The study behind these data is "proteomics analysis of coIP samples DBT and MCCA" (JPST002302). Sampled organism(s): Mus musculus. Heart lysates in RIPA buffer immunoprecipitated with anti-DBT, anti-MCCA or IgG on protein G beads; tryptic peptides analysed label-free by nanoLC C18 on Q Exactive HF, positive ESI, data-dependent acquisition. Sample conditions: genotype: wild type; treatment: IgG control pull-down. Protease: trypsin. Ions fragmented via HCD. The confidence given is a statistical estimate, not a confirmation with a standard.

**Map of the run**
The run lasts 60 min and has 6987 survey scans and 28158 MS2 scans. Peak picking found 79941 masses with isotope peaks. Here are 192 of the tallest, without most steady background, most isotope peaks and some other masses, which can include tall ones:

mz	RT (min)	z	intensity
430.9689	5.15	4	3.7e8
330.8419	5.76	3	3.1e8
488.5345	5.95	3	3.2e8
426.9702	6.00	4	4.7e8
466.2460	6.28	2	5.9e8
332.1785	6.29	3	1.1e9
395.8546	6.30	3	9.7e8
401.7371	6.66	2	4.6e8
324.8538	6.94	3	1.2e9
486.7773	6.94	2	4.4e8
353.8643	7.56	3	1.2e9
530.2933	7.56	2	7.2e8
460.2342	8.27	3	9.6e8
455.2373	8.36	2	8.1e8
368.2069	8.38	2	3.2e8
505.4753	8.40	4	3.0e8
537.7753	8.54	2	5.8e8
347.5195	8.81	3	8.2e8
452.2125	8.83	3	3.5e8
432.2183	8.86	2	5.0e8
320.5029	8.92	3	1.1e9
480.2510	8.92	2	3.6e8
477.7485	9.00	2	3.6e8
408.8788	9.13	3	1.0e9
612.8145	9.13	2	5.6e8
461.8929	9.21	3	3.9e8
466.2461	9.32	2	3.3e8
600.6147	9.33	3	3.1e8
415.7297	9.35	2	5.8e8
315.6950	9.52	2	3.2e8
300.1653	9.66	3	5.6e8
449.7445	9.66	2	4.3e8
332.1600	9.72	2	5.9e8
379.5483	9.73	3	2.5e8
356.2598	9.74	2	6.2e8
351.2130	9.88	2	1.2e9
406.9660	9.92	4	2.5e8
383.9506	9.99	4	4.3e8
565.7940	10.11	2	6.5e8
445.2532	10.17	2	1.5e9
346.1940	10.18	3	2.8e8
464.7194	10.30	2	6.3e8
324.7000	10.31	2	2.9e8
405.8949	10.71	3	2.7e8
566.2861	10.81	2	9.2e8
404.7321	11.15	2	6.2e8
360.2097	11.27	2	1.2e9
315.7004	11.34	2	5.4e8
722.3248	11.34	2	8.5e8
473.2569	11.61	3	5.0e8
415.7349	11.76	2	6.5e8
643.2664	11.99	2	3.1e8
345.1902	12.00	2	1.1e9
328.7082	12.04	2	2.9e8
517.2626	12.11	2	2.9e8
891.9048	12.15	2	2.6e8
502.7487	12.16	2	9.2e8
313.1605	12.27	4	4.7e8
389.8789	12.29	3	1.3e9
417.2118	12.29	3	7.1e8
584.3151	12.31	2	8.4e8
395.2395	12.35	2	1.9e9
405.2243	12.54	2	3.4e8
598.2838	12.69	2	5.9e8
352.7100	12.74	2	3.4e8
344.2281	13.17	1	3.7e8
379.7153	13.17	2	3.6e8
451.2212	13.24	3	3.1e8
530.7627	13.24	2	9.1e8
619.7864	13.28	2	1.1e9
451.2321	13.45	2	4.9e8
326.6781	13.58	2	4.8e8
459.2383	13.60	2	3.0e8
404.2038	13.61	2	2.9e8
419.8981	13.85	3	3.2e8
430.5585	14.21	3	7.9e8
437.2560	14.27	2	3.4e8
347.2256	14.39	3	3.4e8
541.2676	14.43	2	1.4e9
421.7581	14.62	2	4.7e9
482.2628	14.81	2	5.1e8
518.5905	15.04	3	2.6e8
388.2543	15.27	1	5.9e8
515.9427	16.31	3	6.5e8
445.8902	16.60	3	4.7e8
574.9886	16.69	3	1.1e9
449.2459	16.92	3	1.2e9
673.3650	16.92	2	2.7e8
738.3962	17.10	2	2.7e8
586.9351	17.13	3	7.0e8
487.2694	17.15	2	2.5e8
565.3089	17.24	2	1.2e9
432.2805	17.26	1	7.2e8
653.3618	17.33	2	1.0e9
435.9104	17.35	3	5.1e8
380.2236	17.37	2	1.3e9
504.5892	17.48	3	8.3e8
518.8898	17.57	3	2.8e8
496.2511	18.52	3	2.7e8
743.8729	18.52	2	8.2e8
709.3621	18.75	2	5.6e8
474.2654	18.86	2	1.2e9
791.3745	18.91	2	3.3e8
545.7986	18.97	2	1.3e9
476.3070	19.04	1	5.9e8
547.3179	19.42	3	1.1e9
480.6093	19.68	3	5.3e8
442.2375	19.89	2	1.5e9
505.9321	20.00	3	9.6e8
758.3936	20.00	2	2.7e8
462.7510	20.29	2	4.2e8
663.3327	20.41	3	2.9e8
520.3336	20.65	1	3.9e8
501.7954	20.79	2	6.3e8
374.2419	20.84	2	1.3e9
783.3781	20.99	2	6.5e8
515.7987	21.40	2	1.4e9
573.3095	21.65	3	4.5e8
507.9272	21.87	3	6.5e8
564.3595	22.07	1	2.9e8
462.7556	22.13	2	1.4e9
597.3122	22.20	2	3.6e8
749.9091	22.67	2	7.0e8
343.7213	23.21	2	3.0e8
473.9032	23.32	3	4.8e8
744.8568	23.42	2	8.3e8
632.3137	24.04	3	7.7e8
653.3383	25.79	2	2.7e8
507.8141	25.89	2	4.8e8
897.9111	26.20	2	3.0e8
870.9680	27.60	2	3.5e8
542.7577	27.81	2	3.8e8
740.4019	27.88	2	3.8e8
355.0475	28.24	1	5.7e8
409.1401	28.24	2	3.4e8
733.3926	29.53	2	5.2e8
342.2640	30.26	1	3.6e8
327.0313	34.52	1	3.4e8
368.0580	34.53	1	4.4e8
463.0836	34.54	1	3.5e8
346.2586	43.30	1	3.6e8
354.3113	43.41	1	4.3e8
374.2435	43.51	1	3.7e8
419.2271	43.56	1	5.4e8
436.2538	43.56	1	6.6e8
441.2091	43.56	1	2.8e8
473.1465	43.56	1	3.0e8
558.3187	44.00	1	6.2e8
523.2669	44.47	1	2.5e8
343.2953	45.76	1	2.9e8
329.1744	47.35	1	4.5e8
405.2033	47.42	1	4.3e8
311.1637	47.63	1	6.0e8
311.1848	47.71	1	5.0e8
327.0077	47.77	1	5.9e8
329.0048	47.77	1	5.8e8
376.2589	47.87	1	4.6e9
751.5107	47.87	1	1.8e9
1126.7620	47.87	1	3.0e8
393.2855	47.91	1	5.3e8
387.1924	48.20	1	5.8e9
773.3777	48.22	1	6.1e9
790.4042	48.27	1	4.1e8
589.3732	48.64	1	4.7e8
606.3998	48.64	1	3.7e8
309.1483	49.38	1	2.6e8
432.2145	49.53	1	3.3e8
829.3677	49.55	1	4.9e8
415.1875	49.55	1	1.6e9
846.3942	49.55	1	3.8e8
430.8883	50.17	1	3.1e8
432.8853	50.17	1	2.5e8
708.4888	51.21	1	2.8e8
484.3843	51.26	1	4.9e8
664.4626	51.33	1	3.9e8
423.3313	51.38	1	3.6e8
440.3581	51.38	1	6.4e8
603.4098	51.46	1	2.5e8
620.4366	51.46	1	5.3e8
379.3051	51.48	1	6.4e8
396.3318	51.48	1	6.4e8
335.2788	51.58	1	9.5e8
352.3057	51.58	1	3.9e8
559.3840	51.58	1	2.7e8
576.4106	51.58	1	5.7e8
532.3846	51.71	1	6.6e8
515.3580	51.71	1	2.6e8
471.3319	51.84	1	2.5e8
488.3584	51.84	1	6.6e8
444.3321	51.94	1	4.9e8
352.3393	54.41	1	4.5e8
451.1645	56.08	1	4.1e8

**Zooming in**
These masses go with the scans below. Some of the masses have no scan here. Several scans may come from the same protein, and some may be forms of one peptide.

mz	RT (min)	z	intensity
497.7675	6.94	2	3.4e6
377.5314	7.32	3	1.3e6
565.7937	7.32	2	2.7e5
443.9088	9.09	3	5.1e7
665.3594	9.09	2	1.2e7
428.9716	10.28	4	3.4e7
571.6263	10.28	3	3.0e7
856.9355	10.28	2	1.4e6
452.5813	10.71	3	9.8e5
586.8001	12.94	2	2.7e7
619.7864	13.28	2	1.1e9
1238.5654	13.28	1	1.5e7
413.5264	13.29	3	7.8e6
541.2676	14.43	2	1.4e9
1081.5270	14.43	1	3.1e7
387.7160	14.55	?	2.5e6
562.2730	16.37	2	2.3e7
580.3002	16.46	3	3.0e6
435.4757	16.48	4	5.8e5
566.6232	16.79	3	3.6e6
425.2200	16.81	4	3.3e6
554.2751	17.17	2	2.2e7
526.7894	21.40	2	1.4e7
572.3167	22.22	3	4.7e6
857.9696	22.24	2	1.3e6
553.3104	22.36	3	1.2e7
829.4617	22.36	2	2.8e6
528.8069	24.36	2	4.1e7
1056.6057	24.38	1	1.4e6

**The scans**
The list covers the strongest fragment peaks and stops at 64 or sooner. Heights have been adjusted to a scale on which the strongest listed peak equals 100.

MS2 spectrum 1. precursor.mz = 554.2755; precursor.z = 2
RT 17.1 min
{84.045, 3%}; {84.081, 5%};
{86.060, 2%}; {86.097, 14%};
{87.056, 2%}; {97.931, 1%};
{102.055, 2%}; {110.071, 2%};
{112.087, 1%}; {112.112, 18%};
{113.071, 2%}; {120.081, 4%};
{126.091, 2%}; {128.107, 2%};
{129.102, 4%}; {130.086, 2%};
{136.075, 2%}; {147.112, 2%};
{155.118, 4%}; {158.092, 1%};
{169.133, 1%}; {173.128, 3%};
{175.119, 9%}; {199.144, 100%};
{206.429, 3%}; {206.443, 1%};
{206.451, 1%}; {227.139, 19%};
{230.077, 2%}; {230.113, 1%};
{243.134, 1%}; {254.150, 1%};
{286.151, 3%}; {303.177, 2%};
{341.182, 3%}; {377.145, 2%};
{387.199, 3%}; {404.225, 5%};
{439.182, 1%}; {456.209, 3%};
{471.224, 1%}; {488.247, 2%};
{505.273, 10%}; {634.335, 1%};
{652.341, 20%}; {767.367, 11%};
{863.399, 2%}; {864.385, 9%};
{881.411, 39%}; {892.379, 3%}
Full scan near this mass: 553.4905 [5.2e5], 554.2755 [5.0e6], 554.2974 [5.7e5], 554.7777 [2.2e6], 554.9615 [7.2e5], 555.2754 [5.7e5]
Peptide matches: {"[Delta:H(2)C(2)]-SLNDFTTQR": "fair"}
Annotation:
immonium Q-NH3: 84.045
a(1): 86.060
immonium L/I: 86.097
immonium N: 87.056
immonium R-NH3: 112.087
immonium F: 120.081
y(1)-NH3: 158.092
y(1): 175.119
a(2): 199.144
b(2): 227.139
int. ND: 230.077
int. TQ: 230.113
y(2)-NH3: 286.151
y(2): 303.177
b(3): 341.182
int. NDF: 377.145
y(3)-NH3: 387.199
y(3): 404.225
b(4)-NH3: 439.182
b(4): 456.209
y(4)-NH3: 488.247
y(4): 505.273
y(5)-H2O: 634.335
y(5): 652.341
y(6): 767.367
y(7)-H2O: 863.399
y(7)-NH3: 864.385
y(7): 881.411

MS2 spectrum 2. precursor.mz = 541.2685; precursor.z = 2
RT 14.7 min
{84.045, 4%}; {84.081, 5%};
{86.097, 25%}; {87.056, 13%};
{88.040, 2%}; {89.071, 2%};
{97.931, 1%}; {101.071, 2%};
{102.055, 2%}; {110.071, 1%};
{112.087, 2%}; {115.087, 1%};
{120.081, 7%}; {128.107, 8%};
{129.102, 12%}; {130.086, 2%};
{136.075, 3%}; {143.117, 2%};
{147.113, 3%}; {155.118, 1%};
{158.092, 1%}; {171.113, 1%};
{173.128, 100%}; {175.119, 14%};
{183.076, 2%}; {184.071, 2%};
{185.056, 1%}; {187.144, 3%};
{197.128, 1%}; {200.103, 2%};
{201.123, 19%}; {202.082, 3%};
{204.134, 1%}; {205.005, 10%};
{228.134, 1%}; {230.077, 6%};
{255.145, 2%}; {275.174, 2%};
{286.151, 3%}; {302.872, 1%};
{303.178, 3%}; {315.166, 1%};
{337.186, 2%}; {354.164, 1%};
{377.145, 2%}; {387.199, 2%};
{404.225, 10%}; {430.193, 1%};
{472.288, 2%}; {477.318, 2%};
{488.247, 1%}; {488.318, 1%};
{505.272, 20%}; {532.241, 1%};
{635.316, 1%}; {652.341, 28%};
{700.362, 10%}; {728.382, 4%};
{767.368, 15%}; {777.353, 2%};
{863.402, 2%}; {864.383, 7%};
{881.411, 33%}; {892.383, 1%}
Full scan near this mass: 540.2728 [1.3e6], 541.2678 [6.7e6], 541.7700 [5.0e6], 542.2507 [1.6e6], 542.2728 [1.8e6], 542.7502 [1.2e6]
Peptide matches: {"SLNDFTTQR": "firm"}
Annotation:
immonium Q-NH3: 84.045
immonium L/I: 86.097
immonium N: 87.056
immonium D: 88.040
immonium Q: 101.071
immonium R-NH3: 112.087
immonium F: 120.081
y(1)-NH3: 158.092
a(2): 173.128
y(1): 175.119
b(2): 201.123
int. ND-CO: 202.082
int. LN: 228.134
int. ND: 230.077
y(2)-NH3: 286.151
y(2): 303.178
b(3): 315.166
int. NDF: 377.145
y(3)-NH3: 387.199
y(3): 404.225
b(4): 430.193
y(4)-NH3: 488.247
y(4): 505.272
y(5)-NH3: 635.316
y(5): 652.341
y(6): 767.368
y(7)-H2O: 863.402
y(7)-NH3: 864.383
y(7): 881.411

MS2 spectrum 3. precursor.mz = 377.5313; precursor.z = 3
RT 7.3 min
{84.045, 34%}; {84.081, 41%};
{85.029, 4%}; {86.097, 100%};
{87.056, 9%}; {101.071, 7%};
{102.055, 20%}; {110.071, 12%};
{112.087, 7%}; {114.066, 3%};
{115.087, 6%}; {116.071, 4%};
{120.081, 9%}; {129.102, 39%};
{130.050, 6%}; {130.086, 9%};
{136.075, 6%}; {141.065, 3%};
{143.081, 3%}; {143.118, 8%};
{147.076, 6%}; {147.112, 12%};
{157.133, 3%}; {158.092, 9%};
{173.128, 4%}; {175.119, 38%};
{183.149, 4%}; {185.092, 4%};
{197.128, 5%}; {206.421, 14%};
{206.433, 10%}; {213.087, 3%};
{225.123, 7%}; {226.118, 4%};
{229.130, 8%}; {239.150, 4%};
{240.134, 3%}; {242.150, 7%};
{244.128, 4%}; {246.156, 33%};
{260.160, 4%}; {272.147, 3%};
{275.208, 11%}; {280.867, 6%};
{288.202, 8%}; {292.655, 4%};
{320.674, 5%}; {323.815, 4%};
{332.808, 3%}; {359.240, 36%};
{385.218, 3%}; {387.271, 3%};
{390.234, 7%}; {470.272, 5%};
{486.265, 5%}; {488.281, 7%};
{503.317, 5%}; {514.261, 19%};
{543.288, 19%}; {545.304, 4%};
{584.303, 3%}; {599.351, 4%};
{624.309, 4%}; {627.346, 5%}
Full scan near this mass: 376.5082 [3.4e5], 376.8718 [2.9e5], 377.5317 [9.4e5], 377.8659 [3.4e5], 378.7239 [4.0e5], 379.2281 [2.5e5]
Peptide matches: {"LQTENGELAR": "firm"}
Annotation:
immonium E-H2O: 84.045
immonium L/I: 86.097
immonium N: 87.056
immonium Q: 101.071
immonium E: 102.055
immonium R-NH3: 112.087
y(1)-NH3: 158.092
y(1): 175.119
b(2)-NH3: 225.123
y(2)-NH3: 229.130
b(2): 242.150
y(2): 246.156
y(3): 359.240
y(4)-H2O: 470.272
y(4): 488.281
y(5): 545.304

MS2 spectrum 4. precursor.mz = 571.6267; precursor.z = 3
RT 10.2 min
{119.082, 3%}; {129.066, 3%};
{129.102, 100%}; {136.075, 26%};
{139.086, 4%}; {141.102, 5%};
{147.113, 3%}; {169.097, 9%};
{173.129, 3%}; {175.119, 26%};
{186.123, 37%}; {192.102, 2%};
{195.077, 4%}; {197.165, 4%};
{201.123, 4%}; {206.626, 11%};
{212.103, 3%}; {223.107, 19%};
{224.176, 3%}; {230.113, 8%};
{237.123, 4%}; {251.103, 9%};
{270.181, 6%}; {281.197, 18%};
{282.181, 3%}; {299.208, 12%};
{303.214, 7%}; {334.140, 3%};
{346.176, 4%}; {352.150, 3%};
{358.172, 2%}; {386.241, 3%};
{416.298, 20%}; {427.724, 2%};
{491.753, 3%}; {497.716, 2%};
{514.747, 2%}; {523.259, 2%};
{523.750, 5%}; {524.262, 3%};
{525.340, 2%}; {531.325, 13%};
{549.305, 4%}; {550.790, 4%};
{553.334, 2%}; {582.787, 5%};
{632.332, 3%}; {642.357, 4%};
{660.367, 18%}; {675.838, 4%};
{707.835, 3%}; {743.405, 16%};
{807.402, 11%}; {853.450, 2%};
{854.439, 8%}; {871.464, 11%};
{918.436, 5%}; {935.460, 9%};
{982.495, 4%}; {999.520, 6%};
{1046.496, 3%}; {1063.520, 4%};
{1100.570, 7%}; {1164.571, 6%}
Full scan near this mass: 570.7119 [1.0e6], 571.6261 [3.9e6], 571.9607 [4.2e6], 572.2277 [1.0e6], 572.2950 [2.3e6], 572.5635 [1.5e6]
Peptide matches: {"GKLSYTQQM[Oxidation]EDLKR": "firm"}
Annotation:
immonium Y: 136.075
b(3)-H2O++: 141.102
b(2)-NH3: 169.097
int. LS-CO: 173.129
y(1): 175.119
b(2): 186.123
int. LS: 201.123
int. TQ-H2O: 212.103
int. SY-CO: 223.107
int. TQ: 230.113
int. SY: 251.103
b(3)-H2O: 281.197
b(3)-NH3: 282.181
b(3): 299.208
y(2): 303.214
int. SYT-H2O: 334.140
int. SYT: 352.150
int. TQQ: 358.172
b(4): 386.241
y(3): 416.298
y(8)-H2O++: 523.259
y(8)-NH3++: 523.750
y(4): 531.325
b(5): 549.305
y(9)-CH4SO++: 550.790
y(9)++: 582.787
y(5)-H2O: 642.357
y(5): 660.367
y(11)-CH4SO++: 675.838
y(11)++: 707.835
y(6)-CH4SO: 743.405
y(6): 807.402
y(7)-CH4SO: 871.464
y(7)-NH3: 918.436
y(7): 935.460
y(8)-CH4SO: 999.520
y(8)-NH3: 1046.496
y(8): 1063.520
y(9)-CH4SO: 1100.570
y(9): 1164.571

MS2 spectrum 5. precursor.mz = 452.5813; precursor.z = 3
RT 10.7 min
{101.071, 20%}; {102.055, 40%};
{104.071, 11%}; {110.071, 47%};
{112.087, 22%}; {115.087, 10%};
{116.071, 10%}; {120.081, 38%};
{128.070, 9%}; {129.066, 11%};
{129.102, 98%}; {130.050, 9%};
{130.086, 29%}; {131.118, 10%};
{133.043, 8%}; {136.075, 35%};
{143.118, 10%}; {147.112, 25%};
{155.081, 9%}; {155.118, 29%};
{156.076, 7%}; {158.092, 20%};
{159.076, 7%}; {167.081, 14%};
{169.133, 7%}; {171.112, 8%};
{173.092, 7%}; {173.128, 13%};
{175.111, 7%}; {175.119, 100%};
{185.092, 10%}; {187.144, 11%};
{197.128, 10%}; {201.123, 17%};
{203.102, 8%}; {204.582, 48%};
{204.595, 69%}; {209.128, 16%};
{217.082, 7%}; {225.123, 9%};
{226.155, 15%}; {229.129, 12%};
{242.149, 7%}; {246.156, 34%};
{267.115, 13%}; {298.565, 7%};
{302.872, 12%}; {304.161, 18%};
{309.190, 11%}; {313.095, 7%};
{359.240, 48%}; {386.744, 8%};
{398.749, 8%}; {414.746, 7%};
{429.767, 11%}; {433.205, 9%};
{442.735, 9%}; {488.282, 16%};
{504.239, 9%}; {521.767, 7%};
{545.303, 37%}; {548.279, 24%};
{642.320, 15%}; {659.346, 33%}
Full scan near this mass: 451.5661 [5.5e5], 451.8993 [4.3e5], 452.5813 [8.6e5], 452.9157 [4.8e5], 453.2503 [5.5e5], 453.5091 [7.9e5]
Against scan 3, the neutral mass is about 225.15 Da heavier. The peaks in common include scan 3's y(1), y(2), y(3), y(4) and y(5).
Peptide matches: {"[Delta:H(2)C(2)]-AKLQTENGELAR": "fair"}
Annotation:
immonium Q: 101.071
immonium E: 102.055
immonium R-NH3: 112.087
y(1)-NH3: 158.092
y(1): 175.119
b(2)-NH3: 209.128
b(2): 226.155
y(2)-NH3: 229.129
y(2): 246.156
y(3): 359.240
y(4): 488.282
y(5): 545.303
y(6)-NH3: 642.320
y(6): 659.346

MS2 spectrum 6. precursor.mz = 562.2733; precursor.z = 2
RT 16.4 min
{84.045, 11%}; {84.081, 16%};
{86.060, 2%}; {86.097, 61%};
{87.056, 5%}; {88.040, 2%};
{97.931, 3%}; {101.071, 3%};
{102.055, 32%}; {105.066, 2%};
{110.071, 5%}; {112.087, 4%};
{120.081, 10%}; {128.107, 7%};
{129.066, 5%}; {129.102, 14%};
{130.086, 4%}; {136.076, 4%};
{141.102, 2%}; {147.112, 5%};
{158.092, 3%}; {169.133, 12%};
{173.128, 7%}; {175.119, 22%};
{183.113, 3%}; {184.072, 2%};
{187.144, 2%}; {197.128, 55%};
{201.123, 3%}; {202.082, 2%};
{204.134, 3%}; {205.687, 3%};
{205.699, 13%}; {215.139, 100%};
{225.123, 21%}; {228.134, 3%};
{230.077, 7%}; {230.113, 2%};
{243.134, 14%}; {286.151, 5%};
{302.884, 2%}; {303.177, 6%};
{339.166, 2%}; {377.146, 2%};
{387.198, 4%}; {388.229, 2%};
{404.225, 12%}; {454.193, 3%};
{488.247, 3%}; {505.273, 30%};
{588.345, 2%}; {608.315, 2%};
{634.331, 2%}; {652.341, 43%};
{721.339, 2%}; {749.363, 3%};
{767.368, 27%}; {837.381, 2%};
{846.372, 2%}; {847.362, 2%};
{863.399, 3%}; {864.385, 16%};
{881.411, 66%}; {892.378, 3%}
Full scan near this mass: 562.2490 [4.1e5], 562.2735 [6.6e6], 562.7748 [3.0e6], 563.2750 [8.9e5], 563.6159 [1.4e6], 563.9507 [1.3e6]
Relative to scan 2, the neutral mass is about 42.01 Da heavier. Recurring here: that scan's y(1), y(2), y(3), y(4), y(5), y(6) and y(7). Moved by the same mass: that scan's b(2) to 243.134.
Peptide matches: {"[Acetyl]-SLNDFTTQR": "fair"}
Annotation:
immonium Q-NH3: 84.045
immonium L/I: 86.097
immonium N: 87.056
immonium D: 88.040
immonium Q: 101.071
a(1): 102.055
immonium R-NH3: 112.087
immonium F: 120.081
y(1)-NH3: 158.092
y(1): 175.119
int. ND-CO: 202.082
a(2): 215.139
b(2)-H2O: 225.123
int. LN: 228.134
int. ND: 230.077
int. TQ: 230.113
b(2): 243.134
y(2)-NH3: 286.151
y(2): 303.177
b(3)-H2O: 339.166
int. NDF: 377.146
y(3)-NH3: 387.198
y(3): 404.225
b(4)-H2O: 454.193
y(4)-NH3: 488.247
y(4): 505.273
y(5)-H2O: 634.331
y(5): 652.341
y(6)-H2O: 749.363
y(6): 767.368
y(7)-H2O: 863.399
y(7)-NH3: 864.385
y(7): 881.411

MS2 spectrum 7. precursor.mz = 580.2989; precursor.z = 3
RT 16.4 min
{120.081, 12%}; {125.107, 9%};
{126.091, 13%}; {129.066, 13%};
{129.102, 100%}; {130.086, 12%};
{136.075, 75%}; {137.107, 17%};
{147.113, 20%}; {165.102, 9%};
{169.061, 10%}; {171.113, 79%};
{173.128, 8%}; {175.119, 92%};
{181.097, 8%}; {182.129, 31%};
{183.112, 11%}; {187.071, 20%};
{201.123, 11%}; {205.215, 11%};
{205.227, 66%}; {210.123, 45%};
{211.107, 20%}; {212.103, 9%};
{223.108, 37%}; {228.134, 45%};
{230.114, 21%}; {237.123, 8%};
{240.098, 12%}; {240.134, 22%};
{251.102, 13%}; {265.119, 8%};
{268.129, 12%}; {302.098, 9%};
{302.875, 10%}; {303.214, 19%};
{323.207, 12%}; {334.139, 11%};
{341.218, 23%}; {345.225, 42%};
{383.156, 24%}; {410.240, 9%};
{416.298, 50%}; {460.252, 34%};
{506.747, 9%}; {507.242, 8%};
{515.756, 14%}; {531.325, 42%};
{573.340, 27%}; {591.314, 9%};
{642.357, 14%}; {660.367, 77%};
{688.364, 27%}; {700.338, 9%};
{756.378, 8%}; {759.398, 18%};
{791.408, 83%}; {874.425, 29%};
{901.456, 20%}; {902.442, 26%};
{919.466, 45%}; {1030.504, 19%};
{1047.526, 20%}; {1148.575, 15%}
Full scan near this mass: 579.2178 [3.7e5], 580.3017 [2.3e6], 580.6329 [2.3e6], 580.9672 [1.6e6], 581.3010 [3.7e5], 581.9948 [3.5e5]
Relative to scan 4, the neutral mass is about 26.02 Da heavier. Shared peaks include scan 4's y(1), y(2), y(3), y(4) and y(5).
Peptide matches: {"[Acetyl]-GKLSYTQQMEDLKR": "good"}
Annotation:
immonium Y: 136.075
b(3)++: 171.113
int. LS-CO: 173.128
y(1): 175.119
int. LS-H2O: 183.112
int. LS: 201.123
b(2)-H2O: 210.123
b(2)-NH3: 211.107
int. TQ-H2O: 212.103
int. SY-CO: 223.108
b(2): 228.134
int. TQ: 230.114
int. YT-CO: 237.123
int. SY: 251.102
int. YT: 265.119
y(2): 303.214
b(3)-H2O: 323.207
b(3): 341.218
b(4)-H2O: 410.240
y(3): 416.298
y(8)-NH3++: 515.756
y(4): 531.325
b(5): 591.314
y(5)-H2O: 642.357
y(5): 660.367
y(12)++: 756.378
y(6): 791.408
y(7)-H2O: 901.456
y(7)-NH3: 902.442
y(7): 919.466
y(8)-NH3: 1030.504
y(8): 1047.526
y(9): 1148.575

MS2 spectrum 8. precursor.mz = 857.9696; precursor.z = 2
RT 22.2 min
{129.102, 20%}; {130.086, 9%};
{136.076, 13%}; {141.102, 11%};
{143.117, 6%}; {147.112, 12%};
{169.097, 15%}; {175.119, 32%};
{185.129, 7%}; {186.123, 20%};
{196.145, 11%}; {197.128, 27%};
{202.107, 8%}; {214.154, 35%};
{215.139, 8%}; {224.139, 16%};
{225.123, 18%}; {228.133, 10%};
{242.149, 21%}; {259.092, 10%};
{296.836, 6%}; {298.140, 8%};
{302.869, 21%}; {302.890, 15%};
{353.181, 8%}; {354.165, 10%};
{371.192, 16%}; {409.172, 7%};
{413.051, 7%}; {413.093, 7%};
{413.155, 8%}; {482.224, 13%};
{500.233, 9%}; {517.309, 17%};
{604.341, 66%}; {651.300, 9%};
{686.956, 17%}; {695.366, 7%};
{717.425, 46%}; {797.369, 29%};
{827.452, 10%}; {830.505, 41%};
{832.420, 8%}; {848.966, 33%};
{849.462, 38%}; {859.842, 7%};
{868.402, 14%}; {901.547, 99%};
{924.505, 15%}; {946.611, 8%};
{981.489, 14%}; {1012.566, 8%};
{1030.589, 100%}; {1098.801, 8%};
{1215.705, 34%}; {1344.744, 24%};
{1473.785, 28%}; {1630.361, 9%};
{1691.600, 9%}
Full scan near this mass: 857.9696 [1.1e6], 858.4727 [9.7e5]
Peptide matches: {"QLEEK[Carbamidomethyl]EALISQLTR": "good"}
Annotation:
y(1): 175.119
int. AL: 185.129
int. LT-H2O: 197.128
a(2): 214.154
int. LT: 215.139
b(2)-H2O: 224.139
b(2)-NH3: 225.123
b(2): 242.149
int. EE: 259.092
b(3)-H2O: 353.181
b(3)-NH3: 354.165
b(3): 371.192
b(4)-H2O: 482.224
b(4): 500.233
y(4): 517.309
y(5): 604.341
y(6): 717.425
b(6)-NH3: 797.369
y(7): 830.505
parent-H2O++: 848.966
parent-NH3++: 849.462
b(7)-NH3: 868.402
y(8): 901.547
b(8)-NH3: 981.489
y(9): 1030.589
y(10): 1215.705
y(11): 1344.744
y(12): 1473.785

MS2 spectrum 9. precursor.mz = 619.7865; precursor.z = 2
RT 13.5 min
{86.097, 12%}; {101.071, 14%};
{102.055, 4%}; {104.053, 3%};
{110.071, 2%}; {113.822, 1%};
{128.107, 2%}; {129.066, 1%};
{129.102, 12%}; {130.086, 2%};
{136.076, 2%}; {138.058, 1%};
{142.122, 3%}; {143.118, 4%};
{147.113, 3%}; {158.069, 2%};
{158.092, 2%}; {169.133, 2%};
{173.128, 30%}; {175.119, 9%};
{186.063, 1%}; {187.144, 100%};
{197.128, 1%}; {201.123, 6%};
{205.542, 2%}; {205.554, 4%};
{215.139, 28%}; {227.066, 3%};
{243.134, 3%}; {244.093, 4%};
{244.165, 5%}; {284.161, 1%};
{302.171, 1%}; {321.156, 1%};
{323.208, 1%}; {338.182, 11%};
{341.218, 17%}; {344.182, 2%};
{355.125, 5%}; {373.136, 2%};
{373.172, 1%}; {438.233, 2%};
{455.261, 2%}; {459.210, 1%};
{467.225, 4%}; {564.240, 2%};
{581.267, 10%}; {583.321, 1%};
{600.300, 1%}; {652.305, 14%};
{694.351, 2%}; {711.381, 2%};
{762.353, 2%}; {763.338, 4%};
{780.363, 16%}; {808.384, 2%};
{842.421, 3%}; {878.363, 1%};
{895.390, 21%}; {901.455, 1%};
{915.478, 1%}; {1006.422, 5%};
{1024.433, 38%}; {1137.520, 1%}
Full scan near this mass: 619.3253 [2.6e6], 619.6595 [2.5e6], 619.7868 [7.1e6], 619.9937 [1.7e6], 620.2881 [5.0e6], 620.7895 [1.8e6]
Peptide matches: {"TLEDQANEYR": "firm"}
Annotation:
immonium L/I: 86.097
immonium Q: 101.071
immonium E: 102.055
immonium Y: 136.076
y(1)-NH3: 158.092
y(1): 175.119
a(2): 187.144
b(2)-H2O: 197.128
b(2): 215.139
int. LE: 243.134
int. DQ: 244.093
y(2)-NH3: 321.156
y(2): 338.182
b(3): 344.182
int. EDQ-H2O: 355.125
int. EDQ: 373.136
b(4): 459.210
y(3): 467.225
y(4)-NH3: 564.240
y(4): 581.267
y(5): 652.305
y(6)-H2O: 762.353
y(6)-NH3: 763.338
y(6): 780.363
y(7)-NH3: 878.363
y(7): 895.390
y(8)-H2O: 1006.422
y(8): 1024.433
y(9): 1137.520
Probably co-isolated: TVTIKEDQVMQQNPPK (3+, m/z 619.32): y(1) 147.113, b(2) 201.123, y(2) 244.165, b(3) 302.171, y(3) 341.218, y(4) 455.261, y(5) 583.321, y(6) 711.381, y(7) 842.421, b(8) 915.478

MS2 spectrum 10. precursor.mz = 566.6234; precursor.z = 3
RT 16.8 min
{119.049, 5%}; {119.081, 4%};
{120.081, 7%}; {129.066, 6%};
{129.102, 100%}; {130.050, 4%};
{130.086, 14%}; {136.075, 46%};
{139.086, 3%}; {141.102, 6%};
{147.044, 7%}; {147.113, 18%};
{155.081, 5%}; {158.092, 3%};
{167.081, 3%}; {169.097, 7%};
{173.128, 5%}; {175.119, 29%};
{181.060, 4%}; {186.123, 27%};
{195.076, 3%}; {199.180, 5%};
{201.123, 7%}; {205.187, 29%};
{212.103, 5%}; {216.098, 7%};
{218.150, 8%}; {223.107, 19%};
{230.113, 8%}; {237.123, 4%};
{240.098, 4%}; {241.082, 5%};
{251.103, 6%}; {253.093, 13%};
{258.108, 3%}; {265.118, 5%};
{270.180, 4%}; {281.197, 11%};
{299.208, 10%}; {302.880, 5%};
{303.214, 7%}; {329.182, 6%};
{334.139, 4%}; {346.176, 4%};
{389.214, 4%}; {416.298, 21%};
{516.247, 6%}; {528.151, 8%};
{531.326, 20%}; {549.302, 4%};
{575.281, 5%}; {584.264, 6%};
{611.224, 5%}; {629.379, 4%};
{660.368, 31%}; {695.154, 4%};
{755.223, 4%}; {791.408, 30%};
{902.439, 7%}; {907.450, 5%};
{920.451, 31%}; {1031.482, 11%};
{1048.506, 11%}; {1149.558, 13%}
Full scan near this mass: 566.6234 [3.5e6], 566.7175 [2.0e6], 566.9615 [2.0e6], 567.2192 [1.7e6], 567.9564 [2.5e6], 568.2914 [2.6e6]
Relative to scan 4, the neutral mass is about 15.01 Da lighter. The peaks in common include that scan's b(2), b(3), b(5), y(1), y(2), y(3), y(4) and y(5). Shifted by that mass, divided by the ion's charge: scan 4's y(7) to 920.451, y(8) to 1048.506, y(9) to 1149.558, y(9)++ to 575.281.
Peptide matches: {"GKLSYTQQ[Deamidated]MEDLKR": "firm"}
Annotation:
immonium Y: 136.075
b(3)-H2O++: 141.102
y(1)-NH3: 158.092
b(2)-NH3: 169.097
int. LS-CO: 173.128
y(1): 175.119
b(2): 186.123
int. LS: 201.123
int. TQ-H2O: 212.103
int. SY-CO: 223.107
int. TQ: 230.113
int. YT-CO: 237.123
int. SY: 251.103
int. QQ[Deamidated]: 258.108
int. YT: 265.118
b(3)-H2O: 281.197
b(3): 299.208
y(2): 303.214
y(3): 416.298
y(8)-NH3++: 516.247
y(4): 531.326
b(5): 549.302
y(9)++: 575.281
y(5): 660.368
y(6): 791.408
y(7)-H2O: 902.439
b(8): 907.450
y(7): 920.451
y(8)-NH3: 1031.482
y(8): 1048.506
y(9): 1149.558

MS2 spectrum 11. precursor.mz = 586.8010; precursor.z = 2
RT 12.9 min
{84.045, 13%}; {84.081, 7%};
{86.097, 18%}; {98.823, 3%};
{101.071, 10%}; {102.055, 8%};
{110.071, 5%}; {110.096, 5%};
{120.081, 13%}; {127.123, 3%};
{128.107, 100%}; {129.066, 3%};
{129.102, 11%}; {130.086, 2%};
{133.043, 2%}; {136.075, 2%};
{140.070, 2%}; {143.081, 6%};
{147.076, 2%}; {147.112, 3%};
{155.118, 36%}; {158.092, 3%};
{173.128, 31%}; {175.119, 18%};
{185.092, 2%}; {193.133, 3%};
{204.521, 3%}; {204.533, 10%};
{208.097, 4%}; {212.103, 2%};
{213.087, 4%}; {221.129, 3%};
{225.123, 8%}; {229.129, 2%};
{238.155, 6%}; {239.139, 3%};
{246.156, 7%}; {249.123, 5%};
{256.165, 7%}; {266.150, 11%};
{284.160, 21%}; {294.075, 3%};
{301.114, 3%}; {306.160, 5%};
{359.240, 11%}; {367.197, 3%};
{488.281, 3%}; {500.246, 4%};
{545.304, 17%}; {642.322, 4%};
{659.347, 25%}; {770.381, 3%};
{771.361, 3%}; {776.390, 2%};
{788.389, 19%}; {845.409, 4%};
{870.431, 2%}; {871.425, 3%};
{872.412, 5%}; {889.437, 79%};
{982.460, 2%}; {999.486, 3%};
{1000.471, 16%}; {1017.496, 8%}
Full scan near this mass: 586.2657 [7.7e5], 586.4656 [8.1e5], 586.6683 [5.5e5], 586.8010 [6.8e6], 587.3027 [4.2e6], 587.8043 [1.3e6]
Against scan 3, the neutral mass is about 42.02 Da heavier. Recurring here: that scan's y(1), y(2), y(3), y(4) and y(5). Moved by the same mass: scan 3's b(2) to 284.160.
Peptide matches: {"[Acetyl]-LQTENGELAR": "good"}
Annotation:
immonium E-H2O: 84.045
immonium L/I: 86.097
immonium Q: 101.071
immonium E: 102.055
a(1): 128.107
y(1)-NH3: 158.092
y(1): 175.119
y(2)-NH3: 229.129
y(2): 246.156
a(2): 256.165
b(2)-H2O: 266.150
b(2): 284.160
int. ENG: 301.114
y(3): 359.240
b(3)-H2O: 367.197
y(4): 488.281
y(9)-H2O++: 500.246
y(5): 545.304
y(6)-NH3: 642.322
y(6): 659.347
y(7)-H2O: 770.381
y(7)-NH3: 771.361
y(7): 788.389
y(8)-H2O: 871.425
y(8)-NH3: 872.412
y(8): 889.437
y(9)-H2O: 999.486
y(9)-NH3: 1000.471
y(9): 1017.496

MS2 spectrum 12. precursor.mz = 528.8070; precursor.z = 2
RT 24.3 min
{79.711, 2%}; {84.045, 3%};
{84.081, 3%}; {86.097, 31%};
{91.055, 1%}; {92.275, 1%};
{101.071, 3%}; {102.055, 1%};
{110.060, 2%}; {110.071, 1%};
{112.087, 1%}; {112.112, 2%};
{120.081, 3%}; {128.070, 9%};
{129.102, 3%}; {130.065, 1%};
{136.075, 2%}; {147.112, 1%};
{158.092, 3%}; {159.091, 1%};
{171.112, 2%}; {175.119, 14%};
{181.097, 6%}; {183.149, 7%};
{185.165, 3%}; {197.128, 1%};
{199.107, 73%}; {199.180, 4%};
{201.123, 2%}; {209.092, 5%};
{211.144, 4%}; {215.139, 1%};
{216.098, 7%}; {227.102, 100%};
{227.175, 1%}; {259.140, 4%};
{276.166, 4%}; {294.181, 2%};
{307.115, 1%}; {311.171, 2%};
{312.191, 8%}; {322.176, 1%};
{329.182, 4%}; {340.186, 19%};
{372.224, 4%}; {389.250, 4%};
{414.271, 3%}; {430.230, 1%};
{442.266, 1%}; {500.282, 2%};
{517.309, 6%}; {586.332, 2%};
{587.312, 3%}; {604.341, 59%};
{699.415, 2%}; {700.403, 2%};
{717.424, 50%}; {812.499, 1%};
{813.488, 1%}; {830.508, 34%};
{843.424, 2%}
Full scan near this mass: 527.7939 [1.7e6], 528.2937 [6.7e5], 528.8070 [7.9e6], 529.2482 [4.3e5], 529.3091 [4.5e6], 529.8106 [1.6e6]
Compared with scan 8, the neutral mass is about 658.33 Da lighter. Recurring here: that scan's y(1), y(4), y(5), y(6) and y(7).
Peptide matches: {"[Delta:H(2)C(2)]-EALISQLTR": "good"}
Annotation:
immonium E-H2O: 84.045
immonium L/I: 86.097
immonium Q: 101.071
immonium E: 102.055
immonium R-NH3: 112.087
a(1): 128.070
y(1)-NH3: 158.092
y(1): 175.119
int. LT-H2O: 197.128
a(2): 199.107
int. LI-CO: 199.180
int. IS: 201.123
b(2)-H2O: 209.092
int. LT: 215.139
int. SQ: 216.098
b(2): 227.102
int. LI: 227.175
y(2)-NH3: 259.140
y(2): 276.166
int. ISQ-H2O: 311.171
a(3): 312.191
b(3)-H2O: 322.176
int. ISQ: 329.182
b(3): 340.186
y(3)-NH3: 372.224
y(3): 389.250
int. SQLT: 430.230
int. LISQ: 442.266
y(4)-NH3: 500.282
y(4): 517.309
y(5)-H2O: 586.332
y(5)-NH3: 587.312
y(5): 604.341
y(6)-H2O: 699.415
y(6)-NH3: 700.403
y(6): 717.424
y(7)-H2O: 812.499
y(7)-NH3: 813.488
y(7): 830.508

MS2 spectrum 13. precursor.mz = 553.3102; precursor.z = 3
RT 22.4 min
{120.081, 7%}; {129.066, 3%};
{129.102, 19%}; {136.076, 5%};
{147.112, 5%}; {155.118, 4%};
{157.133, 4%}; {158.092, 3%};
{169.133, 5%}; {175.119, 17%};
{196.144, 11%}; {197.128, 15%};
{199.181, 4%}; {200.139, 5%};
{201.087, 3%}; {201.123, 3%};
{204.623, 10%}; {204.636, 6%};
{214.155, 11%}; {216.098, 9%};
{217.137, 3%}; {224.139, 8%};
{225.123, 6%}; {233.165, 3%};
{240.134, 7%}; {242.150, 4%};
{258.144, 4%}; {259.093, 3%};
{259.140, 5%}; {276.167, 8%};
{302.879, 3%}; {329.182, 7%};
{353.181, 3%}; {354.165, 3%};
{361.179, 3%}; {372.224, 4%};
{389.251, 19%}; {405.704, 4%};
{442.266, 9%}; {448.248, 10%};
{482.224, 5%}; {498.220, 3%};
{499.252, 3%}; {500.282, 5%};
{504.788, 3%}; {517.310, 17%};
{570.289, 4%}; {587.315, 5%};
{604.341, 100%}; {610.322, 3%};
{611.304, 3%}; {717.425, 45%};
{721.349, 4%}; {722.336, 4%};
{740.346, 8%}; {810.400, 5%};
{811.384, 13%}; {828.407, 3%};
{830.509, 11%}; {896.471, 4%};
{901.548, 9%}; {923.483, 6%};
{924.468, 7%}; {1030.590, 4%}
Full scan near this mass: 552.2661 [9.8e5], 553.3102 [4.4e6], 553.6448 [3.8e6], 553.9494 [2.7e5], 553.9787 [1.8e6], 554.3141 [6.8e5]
Compared with scan 8, the neutral mass is about 57.02 Da lighter. The peaks in common include that scan's b(2), y(1), y(4), y(5), y(6), y(7), y(8) and y(9).
Peptide matches: {"QLEEKEALISQLTR": "firm"}
Annotation:
y(1)-NH3: 158.092
y(1): 175.119
int. EA: 201.087
int. IS: 201.123
a(2): 214.155
int. SQ: 216.098
b(2)-H2O: 224.139
b(2)-NH3: 225.123
int. EK-H2O: 240.134
b(2): 242.150
int. EK: 258.144
int. EE: 259.093
y(2)-NH3: 259.140
y(2): 276.167
int. KEA: 329.182
b(3)-H2O: 353.181
b(3)-NH3: 354.165
y(3)-NH3: 372.224
y(3): 389.251
b(7)-H2O++: 405.704
int. KEAL: 442.266
b(4)-H2O: 482.224
y(4)-NH3: 500.282
y(4): 517.310
y(5)-NH3: 587.315
y(5): 604.341
b(5)-H2O: 610.322
b(5)-NH3: 611.304
y(6): 717.425
b(6)-NH3: 740.346
b(7)-H2O: 810.400
b(7)-NH3: 811.384
b(7): 828.407
y(7): 830.509
y(8): 901.548
b(8)-H2O: 923.483
b(8)-NH3: 924.468
y(9): 1030.590

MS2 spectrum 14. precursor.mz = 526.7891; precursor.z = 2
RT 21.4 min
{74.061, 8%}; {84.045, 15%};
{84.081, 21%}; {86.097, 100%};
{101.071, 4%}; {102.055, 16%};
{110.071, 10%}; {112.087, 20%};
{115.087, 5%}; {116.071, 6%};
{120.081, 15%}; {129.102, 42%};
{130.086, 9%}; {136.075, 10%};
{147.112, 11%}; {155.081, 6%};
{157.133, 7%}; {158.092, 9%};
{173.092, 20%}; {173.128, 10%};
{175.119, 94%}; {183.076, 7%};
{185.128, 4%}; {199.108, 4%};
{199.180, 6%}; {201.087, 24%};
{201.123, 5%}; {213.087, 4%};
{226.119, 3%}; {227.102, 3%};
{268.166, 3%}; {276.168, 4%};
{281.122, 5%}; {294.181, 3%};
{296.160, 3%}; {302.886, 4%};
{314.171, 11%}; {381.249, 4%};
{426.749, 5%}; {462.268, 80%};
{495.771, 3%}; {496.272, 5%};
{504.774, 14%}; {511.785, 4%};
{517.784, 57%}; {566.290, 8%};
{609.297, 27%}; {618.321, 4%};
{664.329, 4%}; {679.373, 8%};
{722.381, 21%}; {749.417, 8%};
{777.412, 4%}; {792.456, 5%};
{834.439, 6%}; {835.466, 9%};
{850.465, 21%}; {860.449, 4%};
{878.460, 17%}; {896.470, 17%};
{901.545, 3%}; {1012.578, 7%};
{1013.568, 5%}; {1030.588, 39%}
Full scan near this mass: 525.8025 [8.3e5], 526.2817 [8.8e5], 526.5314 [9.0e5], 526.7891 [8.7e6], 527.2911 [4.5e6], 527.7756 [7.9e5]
Peptide matches: unknown

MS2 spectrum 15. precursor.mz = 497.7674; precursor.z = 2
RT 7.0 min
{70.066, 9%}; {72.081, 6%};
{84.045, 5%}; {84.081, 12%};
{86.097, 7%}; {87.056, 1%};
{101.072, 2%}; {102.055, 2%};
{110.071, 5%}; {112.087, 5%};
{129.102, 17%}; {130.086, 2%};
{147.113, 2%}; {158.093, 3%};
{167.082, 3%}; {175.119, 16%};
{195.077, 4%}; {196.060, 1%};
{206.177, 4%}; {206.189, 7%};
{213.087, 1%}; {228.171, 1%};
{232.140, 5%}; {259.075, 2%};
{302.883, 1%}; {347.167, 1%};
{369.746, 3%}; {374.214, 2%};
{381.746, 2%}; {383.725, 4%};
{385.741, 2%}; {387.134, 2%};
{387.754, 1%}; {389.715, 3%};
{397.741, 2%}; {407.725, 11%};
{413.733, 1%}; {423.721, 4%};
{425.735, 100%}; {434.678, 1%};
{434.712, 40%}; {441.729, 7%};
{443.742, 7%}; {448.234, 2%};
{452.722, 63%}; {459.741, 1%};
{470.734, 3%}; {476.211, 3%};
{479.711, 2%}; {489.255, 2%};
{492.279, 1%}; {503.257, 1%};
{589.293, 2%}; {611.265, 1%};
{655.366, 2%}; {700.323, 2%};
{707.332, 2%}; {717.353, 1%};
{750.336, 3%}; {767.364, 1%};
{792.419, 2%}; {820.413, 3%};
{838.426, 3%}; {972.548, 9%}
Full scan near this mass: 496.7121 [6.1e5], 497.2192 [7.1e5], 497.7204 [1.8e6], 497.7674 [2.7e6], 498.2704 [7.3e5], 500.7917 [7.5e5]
Peptide matches: {"VKLEEAQR with a sodium ion in place of a proton (+21.982 Da); the site is not settled": "tentative"}
Annotation:
immonium V: 72.081
immonium E-H2O: 84.045
immonium K-NH3: 84.081
immonium L/I: 86.097
immonium Q: 101.072
immonium E: 102.055
immonium R-NH3: 112.087
y(1)-NH3: 158.093
y(1): 175.119
b(2): 228.171
y(3): 374.214
y(7)++: 448.234
parent-NH3++: 489.255
b(4): 492.279
y(4): 503.257
y(6)-NH3: 750.336
y(6): 767.364
a(7): 792.419
b(7): 820.413

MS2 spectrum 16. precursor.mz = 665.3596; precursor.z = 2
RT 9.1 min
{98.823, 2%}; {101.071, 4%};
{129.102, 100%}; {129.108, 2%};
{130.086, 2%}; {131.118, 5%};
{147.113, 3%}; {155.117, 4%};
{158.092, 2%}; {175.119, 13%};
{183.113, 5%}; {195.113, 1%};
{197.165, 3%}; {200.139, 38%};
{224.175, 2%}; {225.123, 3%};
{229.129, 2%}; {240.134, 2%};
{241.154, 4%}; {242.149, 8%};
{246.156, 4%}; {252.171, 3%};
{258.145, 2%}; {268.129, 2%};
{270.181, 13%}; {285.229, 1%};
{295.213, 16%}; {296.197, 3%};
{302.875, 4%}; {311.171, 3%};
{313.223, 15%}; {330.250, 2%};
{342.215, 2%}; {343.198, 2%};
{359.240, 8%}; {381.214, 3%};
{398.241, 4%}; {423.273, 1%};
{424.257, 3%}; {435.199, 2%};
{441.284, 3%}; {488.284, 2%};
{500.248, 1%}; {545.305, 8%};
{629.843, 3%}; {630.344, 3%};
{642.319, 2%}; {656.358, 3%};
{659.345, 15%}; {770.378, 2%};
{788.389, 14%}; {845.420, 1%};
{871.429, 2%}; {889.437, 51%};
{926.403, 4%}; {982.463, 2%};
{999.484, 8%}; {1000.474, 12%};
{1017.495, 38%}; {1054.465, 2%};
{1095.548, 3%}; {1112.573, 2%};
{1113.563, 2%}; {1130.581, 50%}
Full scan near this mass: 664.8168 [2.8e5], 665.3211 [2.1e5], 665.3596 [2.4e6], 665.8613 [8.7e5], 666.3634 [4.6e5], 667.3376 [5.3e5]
Against scan 3, this peptide measures about 199.13 Da heavier. The peaks in common include scan 3's y(1), y(2), y(3), y(4) and y(5). Moved by the same mass: that scan's b(2) to 441.284 (b(4) here).
Peptide matches: {"AKLQTENGELAR": "firm"}
Annotation:
immonium Q: 101.071
y(1)-NH3: 158.092
y(1): 175.119
b(2)-NH3: 183.113
b(2): 200.139
y(2)-NH3: 229.129
int. LQ: 242.149
y(2): 246.156
a(3): 285.229
b(3)-H2O: 295.213
b(3)-NH3: 296.197
b(3): 313.223
y(3)-NH3: 342.215
int. LQT: 343.198
y(3): 359.240
b(4)-H2O: 423.273
b(4)-NH3: 424.257
b(4): 441.284
y(4): 488.284
y(9)-H2O++: 500.248
y(5): 545.305
y(11)++: 629.843
y(11)++ isotope: 630.344
y(6)-NH3: 642.319
parent-H2O++: 656.358
y(6): 659.345
y(7)-H2O: 770.378
y(7): 788.389
y(8)-H2O: 871.429
y(8): 889.437
y(9)-H2O: 999.484
y(9)-NH3: 1000.474
y(9): 1017.495
y(10)-H2O: 1112.573
y(10)-NH3: 1113.563
y(10): 1130.581

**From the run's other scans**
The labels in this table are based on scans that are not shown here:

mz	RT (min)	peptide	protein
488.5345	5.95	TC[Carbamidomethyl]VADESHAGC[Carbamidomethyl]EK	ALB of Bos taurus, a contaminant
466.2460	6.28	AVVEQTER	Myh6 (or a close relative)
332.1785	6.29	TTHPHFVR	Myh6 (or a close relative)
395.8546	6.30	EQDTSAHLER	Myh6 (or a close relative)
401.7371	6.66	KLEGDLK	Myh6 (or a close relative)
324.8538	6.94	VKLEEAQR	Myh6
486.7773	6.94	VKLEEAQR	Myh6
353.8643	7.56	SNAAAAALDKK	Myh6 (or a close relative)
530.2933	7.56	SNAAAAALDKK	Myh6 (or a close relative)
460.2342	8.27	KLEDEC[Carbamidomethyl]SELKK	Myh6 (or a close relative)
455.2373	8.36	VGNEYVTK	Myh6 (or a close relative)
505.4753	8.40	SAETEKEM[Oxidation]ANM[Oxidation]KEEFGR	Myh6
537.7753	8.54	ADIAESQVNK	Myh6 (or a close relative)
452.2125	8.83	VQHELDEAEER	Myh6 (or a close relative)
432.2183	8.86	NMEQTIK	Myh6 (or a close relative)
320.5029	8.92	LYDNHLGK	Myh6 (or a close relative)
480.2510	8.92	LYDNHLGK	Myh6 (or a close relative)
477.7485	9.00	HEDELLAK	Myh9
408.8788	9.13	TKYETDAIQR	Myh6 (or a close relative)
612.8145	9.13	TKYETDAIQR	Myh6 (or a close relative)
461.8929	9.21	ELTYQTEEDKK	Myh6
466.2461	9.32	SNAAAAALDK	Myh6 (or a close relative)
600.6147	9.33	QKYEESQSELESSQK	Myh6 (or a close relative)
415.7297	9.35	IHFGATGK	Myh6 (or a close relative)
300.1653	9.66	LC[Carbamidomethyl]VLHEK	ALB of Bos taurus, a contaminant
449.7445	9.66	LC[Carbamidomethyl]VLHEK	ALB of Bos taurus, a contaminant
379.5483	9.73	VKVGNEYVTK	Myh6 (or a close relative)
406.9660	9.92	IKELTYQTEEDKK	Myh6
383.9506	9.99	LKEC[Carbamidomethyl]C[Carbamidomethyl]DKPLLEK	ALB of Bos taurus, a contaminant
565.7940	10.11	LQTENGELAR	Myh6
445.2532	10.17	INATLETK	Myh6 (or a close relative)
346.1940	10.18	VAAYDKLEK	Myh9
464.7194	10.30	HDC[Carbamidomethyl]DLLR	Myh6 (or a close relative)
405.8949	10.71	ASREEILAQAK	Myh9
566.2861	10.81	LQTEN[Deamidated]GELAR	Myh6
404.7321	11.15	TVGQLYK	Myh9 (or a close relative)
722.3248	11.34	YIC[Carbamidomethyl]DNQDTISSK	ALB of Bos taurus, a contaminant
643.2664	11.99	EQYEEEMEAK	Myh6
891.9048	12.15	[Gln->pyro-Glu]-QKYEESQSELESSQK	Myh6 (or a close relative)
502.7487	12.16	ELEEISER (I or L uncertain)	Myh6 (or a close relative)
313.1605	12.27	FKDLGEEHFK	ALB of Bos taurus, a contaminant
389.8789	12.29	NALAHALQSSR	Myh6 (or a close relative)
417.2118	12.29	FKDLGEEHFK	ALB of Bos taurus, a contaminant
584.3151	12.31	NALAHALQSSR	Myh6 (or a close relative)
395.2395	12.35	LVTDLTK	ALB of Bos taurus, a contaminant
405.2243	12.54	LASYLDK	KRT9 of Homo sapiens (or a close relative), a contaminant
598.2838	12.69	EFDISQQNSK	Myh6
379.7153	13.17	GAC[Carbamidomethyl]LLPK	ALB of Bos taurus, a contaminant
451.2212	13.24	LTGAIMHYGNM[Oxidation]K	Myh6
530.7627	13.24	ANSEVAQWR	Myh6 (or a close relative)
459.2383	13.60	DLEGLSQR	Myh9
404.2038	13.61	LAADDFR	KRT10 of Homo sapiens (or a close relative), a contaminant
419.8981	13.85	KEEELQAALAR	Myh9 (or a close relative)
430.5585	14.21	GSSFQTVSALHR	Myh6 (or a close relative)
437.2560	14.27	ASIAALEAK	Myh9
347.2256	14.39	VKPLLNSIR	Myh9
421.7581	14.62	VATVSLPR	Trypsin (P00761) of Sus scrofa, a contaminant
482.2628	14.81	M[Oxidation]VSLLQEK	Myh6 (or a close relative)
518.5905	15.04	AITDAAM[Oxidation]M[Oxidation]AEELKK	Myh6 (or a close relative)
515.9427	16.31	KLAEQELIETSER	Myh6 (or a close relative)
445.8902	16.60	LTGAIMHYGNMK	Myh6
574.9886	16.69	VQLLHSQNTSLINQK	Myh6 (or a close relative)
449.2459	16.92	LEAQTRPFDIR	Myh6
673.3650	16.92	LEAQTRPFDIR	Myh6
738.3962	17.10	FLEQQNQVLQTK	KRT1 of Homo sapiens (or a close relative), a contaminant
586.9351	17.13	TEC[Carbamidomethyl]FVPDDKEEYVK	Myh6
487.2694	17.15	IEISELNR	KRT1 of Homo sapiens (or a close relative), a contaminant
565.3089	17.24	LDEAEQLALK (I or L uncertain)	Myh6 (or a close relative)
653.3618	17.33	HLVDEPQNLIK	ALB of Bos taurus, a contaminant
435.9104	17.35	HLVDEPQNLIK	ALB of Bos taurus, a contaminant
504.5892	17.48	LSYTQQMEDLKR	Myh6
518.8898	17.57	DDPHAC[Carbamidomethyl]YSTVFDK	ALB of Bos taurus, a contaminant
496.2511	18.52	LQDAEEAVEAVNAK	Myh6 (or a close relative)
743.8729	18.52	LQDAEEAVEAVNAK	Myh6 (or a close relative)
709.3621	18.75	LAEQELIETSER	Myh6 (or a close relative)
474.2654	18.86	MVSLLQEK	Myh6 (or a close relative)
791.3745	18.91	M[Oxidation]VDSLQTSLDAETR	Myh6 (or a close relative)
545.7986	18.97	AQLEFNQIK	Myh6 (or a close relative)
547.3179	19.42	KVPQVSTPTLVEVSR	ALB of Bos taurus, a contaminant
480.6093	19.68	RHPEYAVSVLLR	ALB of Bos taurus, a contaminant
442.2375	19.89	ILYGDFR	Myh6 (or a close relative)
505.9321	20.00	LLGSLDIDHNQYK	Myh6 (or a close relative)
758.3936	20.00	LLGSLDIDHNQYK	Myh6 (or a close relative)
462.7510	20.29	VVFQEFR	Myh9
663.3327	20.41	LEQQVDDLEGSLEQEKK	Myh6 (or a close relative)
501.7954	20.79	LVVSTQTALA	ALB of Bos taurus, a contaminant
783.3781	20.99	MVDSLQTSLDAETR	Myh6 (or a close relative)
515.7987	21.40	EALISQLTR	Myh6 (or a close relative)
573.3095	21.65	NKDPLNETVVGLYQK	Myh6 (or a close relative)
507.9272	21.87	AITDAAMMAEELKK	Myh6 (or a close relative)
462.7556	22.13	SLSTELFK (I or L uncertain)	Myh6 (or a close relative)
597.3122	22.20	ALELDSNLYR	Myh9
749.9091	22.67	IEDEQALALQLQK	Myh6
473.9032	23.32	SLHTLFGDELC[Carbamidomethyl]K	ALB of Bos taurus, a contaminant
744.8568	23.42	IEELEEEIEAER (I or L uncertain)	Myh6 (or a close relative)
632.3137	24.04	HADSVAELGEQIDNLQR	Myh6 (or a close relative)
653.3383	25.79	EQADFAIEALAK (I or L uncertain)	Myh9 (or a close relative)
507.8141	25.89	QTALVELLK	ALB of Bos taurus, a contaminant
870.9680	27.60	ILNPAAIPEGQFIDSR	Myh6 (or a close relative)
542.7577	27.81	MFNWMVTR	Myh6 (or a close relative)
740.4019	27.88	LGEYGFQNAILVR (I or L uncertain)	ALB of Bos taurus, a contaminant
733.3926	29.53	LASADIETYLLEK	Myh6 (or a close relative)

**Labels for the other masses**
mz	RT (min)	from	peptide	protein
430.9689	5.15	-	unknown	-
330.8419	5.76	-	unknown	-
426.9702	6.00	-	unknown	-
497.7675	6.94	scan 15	VKLEEAQR plus a sodium ion in place of a proton (+21.982 Da), site not determined (only a guess)	Myh6, if the peptide is right
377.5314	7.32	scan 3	LQTENGELAR	Myh6
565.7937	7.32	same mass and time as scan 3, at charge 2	LQTENGELAR	Myh6
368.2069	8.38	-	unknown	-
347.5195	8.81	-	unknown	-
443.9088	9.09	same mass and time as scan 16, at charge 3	AKLQTENGELAR	Myh6
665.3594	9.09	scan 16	AKLQTENGELAR	Myh6
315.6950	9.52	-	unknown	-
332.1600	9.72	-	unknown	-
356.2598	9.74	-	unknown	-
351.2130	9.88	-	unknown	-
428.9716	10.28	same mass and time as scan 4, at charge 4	GKLSYTQQM[Oxidation]EDLKR	Myh6
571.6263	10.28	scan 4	GKLSYTQQM[Oxidation]EDLKR	Myh6
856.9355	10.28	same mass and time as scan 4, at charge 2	GKLSYTQQM[Oxidation]EDLKR	Myh6
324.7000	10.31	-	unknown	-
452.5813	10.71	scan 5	[Delta:H(2)C(2)]-AKLQTENGELAR (uncertain)	Myh6, if the peptide is right
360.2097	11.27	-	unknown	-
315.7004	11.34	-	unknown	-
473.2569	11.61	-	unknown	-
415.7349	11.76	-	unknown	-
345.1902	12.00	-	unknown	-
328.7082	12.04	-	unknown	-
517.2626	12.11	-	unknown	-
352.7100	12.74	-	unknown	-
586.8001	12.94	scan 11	[Acetyl]-LQTENGELAR	Myh6
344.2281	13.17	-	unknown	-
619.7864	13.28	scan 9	TLEDQANEYR	Myh6
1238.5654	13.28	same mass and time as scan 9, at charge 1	TLEDQANEYR	Myh6
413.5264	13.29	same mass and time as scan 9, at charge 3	TLEDQANEYR	Myh6
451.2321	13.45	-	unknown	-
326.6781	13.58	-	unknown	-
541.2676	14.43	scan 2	SLNDFTTQR	Myh6
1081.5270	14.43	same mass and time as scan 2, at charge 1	SLNDFTTQR	Myh6
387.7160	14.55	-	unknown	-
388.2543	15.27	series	likely an ethoxylated polymer, in a series 44.026 Da apart in neutral mass	-
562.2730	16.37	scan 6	[Acetyl]-SLNDFTTQR (uncertain)	Myh6, if the peptide is right
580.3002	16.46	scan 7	[Acetyl]-GKLSYTQQMEDLKR	Myh6
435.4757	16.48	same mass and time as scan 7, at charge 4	[Acetyl]-GKLSYTQQMEDLKR	Myh6
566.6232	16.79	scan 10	GKLSYTQQ[Deamidated]MEDLKR	Myh6
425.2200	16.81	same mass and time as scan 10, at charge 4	GKLSYTQQ[Deamidated]MEDLKR	Myh6
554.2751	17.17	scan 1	[Delta:H(2)C(2)]-SLNDFTTQR (uncertain)	Myh6, if the peptide is right
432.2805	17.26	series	likely an ethoxylated polymer, in a series 44.026 Da apart in neutral mass	-
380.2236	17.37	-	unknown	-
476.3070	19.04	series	likely an ethoxylated polymer, in a series 44.026 Da apart in neutral mass	-
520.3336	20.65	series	likely an ethoxylated polymer, in a series 44.026 Da apart in neutral mass	-
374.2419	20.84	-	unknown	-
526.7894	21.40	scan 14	unknown	-
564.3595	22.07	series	likely an ethoxylated polymer, in a series 44.026 Da apart in neutral mass	-
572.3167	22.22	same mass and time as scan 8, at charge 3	QLEEK[Carbamidomethyl]EALISQLTR	Myh6
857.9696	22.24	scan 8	QLEEK[Carbamidomethyl]EALISQLTR	Myh6
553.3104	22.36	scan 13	QLEEKEALISQLTR	Myh6
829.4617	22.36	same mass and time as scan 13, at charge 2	QLEEKEALISQLTR	Myh6
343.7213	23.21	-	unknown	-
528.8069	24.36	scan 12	[Delta:H(2)C(2)]-EALISQLTR	Myh6 (or a close relative)
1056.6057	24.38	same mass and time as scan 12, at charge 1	[Delta:H(2)C(2)]-EALISQLTR	Myh6 (or a close relative)
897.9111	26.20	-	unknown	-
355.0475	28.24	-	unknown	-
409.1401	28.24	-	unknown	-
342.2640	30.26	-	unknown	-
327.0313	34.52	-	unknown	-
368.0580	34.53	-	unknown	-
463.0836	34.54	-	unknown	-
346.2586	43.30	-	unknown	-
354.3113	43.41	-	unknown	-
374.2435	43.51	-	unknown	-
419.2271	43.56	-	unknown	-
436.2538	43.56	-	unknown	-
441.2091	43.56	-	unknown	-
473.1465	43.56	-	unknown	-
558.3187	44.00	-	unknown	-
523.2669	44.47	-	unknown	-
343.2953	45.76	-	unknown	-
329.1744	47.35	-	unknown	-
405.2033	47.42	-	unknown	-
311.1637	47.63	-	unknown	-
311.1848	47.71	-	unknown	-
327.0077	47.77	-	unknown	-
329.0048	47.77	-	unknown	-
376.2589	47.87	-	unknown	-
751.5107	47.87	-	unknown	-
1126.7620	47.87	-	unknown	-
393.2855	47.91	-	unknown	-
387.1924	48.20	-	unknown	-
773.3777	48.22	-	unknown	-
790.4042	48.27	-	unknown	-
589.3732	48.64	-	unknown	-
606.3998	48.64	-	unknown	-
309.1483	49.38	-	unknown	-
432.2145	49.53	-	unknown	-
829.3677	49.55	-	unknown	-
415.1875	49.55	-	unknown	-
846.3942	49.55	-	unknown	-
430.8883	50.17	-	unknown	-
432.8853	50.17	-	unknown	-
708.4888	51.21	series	likely an ethoxylated polymer, in a series 44.026 Da apart in neutral mass	-
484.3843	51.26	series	likely an ethoxylated polymer, in a series 44.026 Da apart in neutral mass	-
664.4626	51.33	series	likely an ethoxylated polymer, in a series 44.026 Da apart in neutral mass	-
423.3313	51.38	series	likely an ethoxylated polymer, in a series 44.026 Da apart in neutral mass	-
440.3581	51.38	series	likely an ethoxylated polymer, in a series 44.026 Da apart in neutral mass	-
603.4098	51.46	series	likely an ethoxylated polymer, in a series 44.026 Da apart in neutral mass	-
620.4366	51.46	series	likely an ethoxylated polymer, in a series 44.026 Da apart in neutral mass	-
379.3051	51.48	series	likely an ethoxylated polymer, in a series 44.026 Da apart in neutral mass	-
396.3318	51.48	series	likely an ethoxylated polymer, in a series 44.026 Da apart in neutral mass	-
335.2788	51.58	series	likely an ethoxylated polymer, in a series 44.026 Da apart in neutral mass	-
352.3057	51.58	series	likely an ethoxylated polymer, in a series 44.026 Da apart in neutral mass	-
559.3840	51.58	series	likely an ethoxylated polymer, in a series 44.026 Da apart in neutral mass	-
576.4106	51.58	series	likely an ethoxylated polymer, in a series 44.026 Da apart in neutral mass	-
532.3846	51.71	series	likely an ethoxylated polymer, in a series 44.026 Da apart in neutral mass	-
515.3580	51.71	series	likely an ethoxylated polymer, in a series 44.026 Da apart in neutral mass	-
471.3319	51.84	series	likely an ethoxylated polymer, in a series 44.026 Da apart in neutral mass	-
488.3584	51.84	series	likely an ethoxylated polymer, in a series 44.026 Da apart in neutral mass	-
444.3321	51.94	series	likely an ethoxylated polymer, in a series 44.026 Da apart in neutral mass	-
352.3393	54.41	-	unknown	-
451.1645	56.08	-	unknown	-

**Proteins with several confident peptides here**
- Scans 2, 3, 4, 7, 8, 9, 10, 11, 12, 13 and 16: 7 peptides of Myosin-6 (Myh6, Q02566). These scans cover residues 1253-1262 and 1271-1319 of its 1938 residues. 1 of the peptides could also come from a close relative. Scans 1, 5, 6 and 15 may belong here too.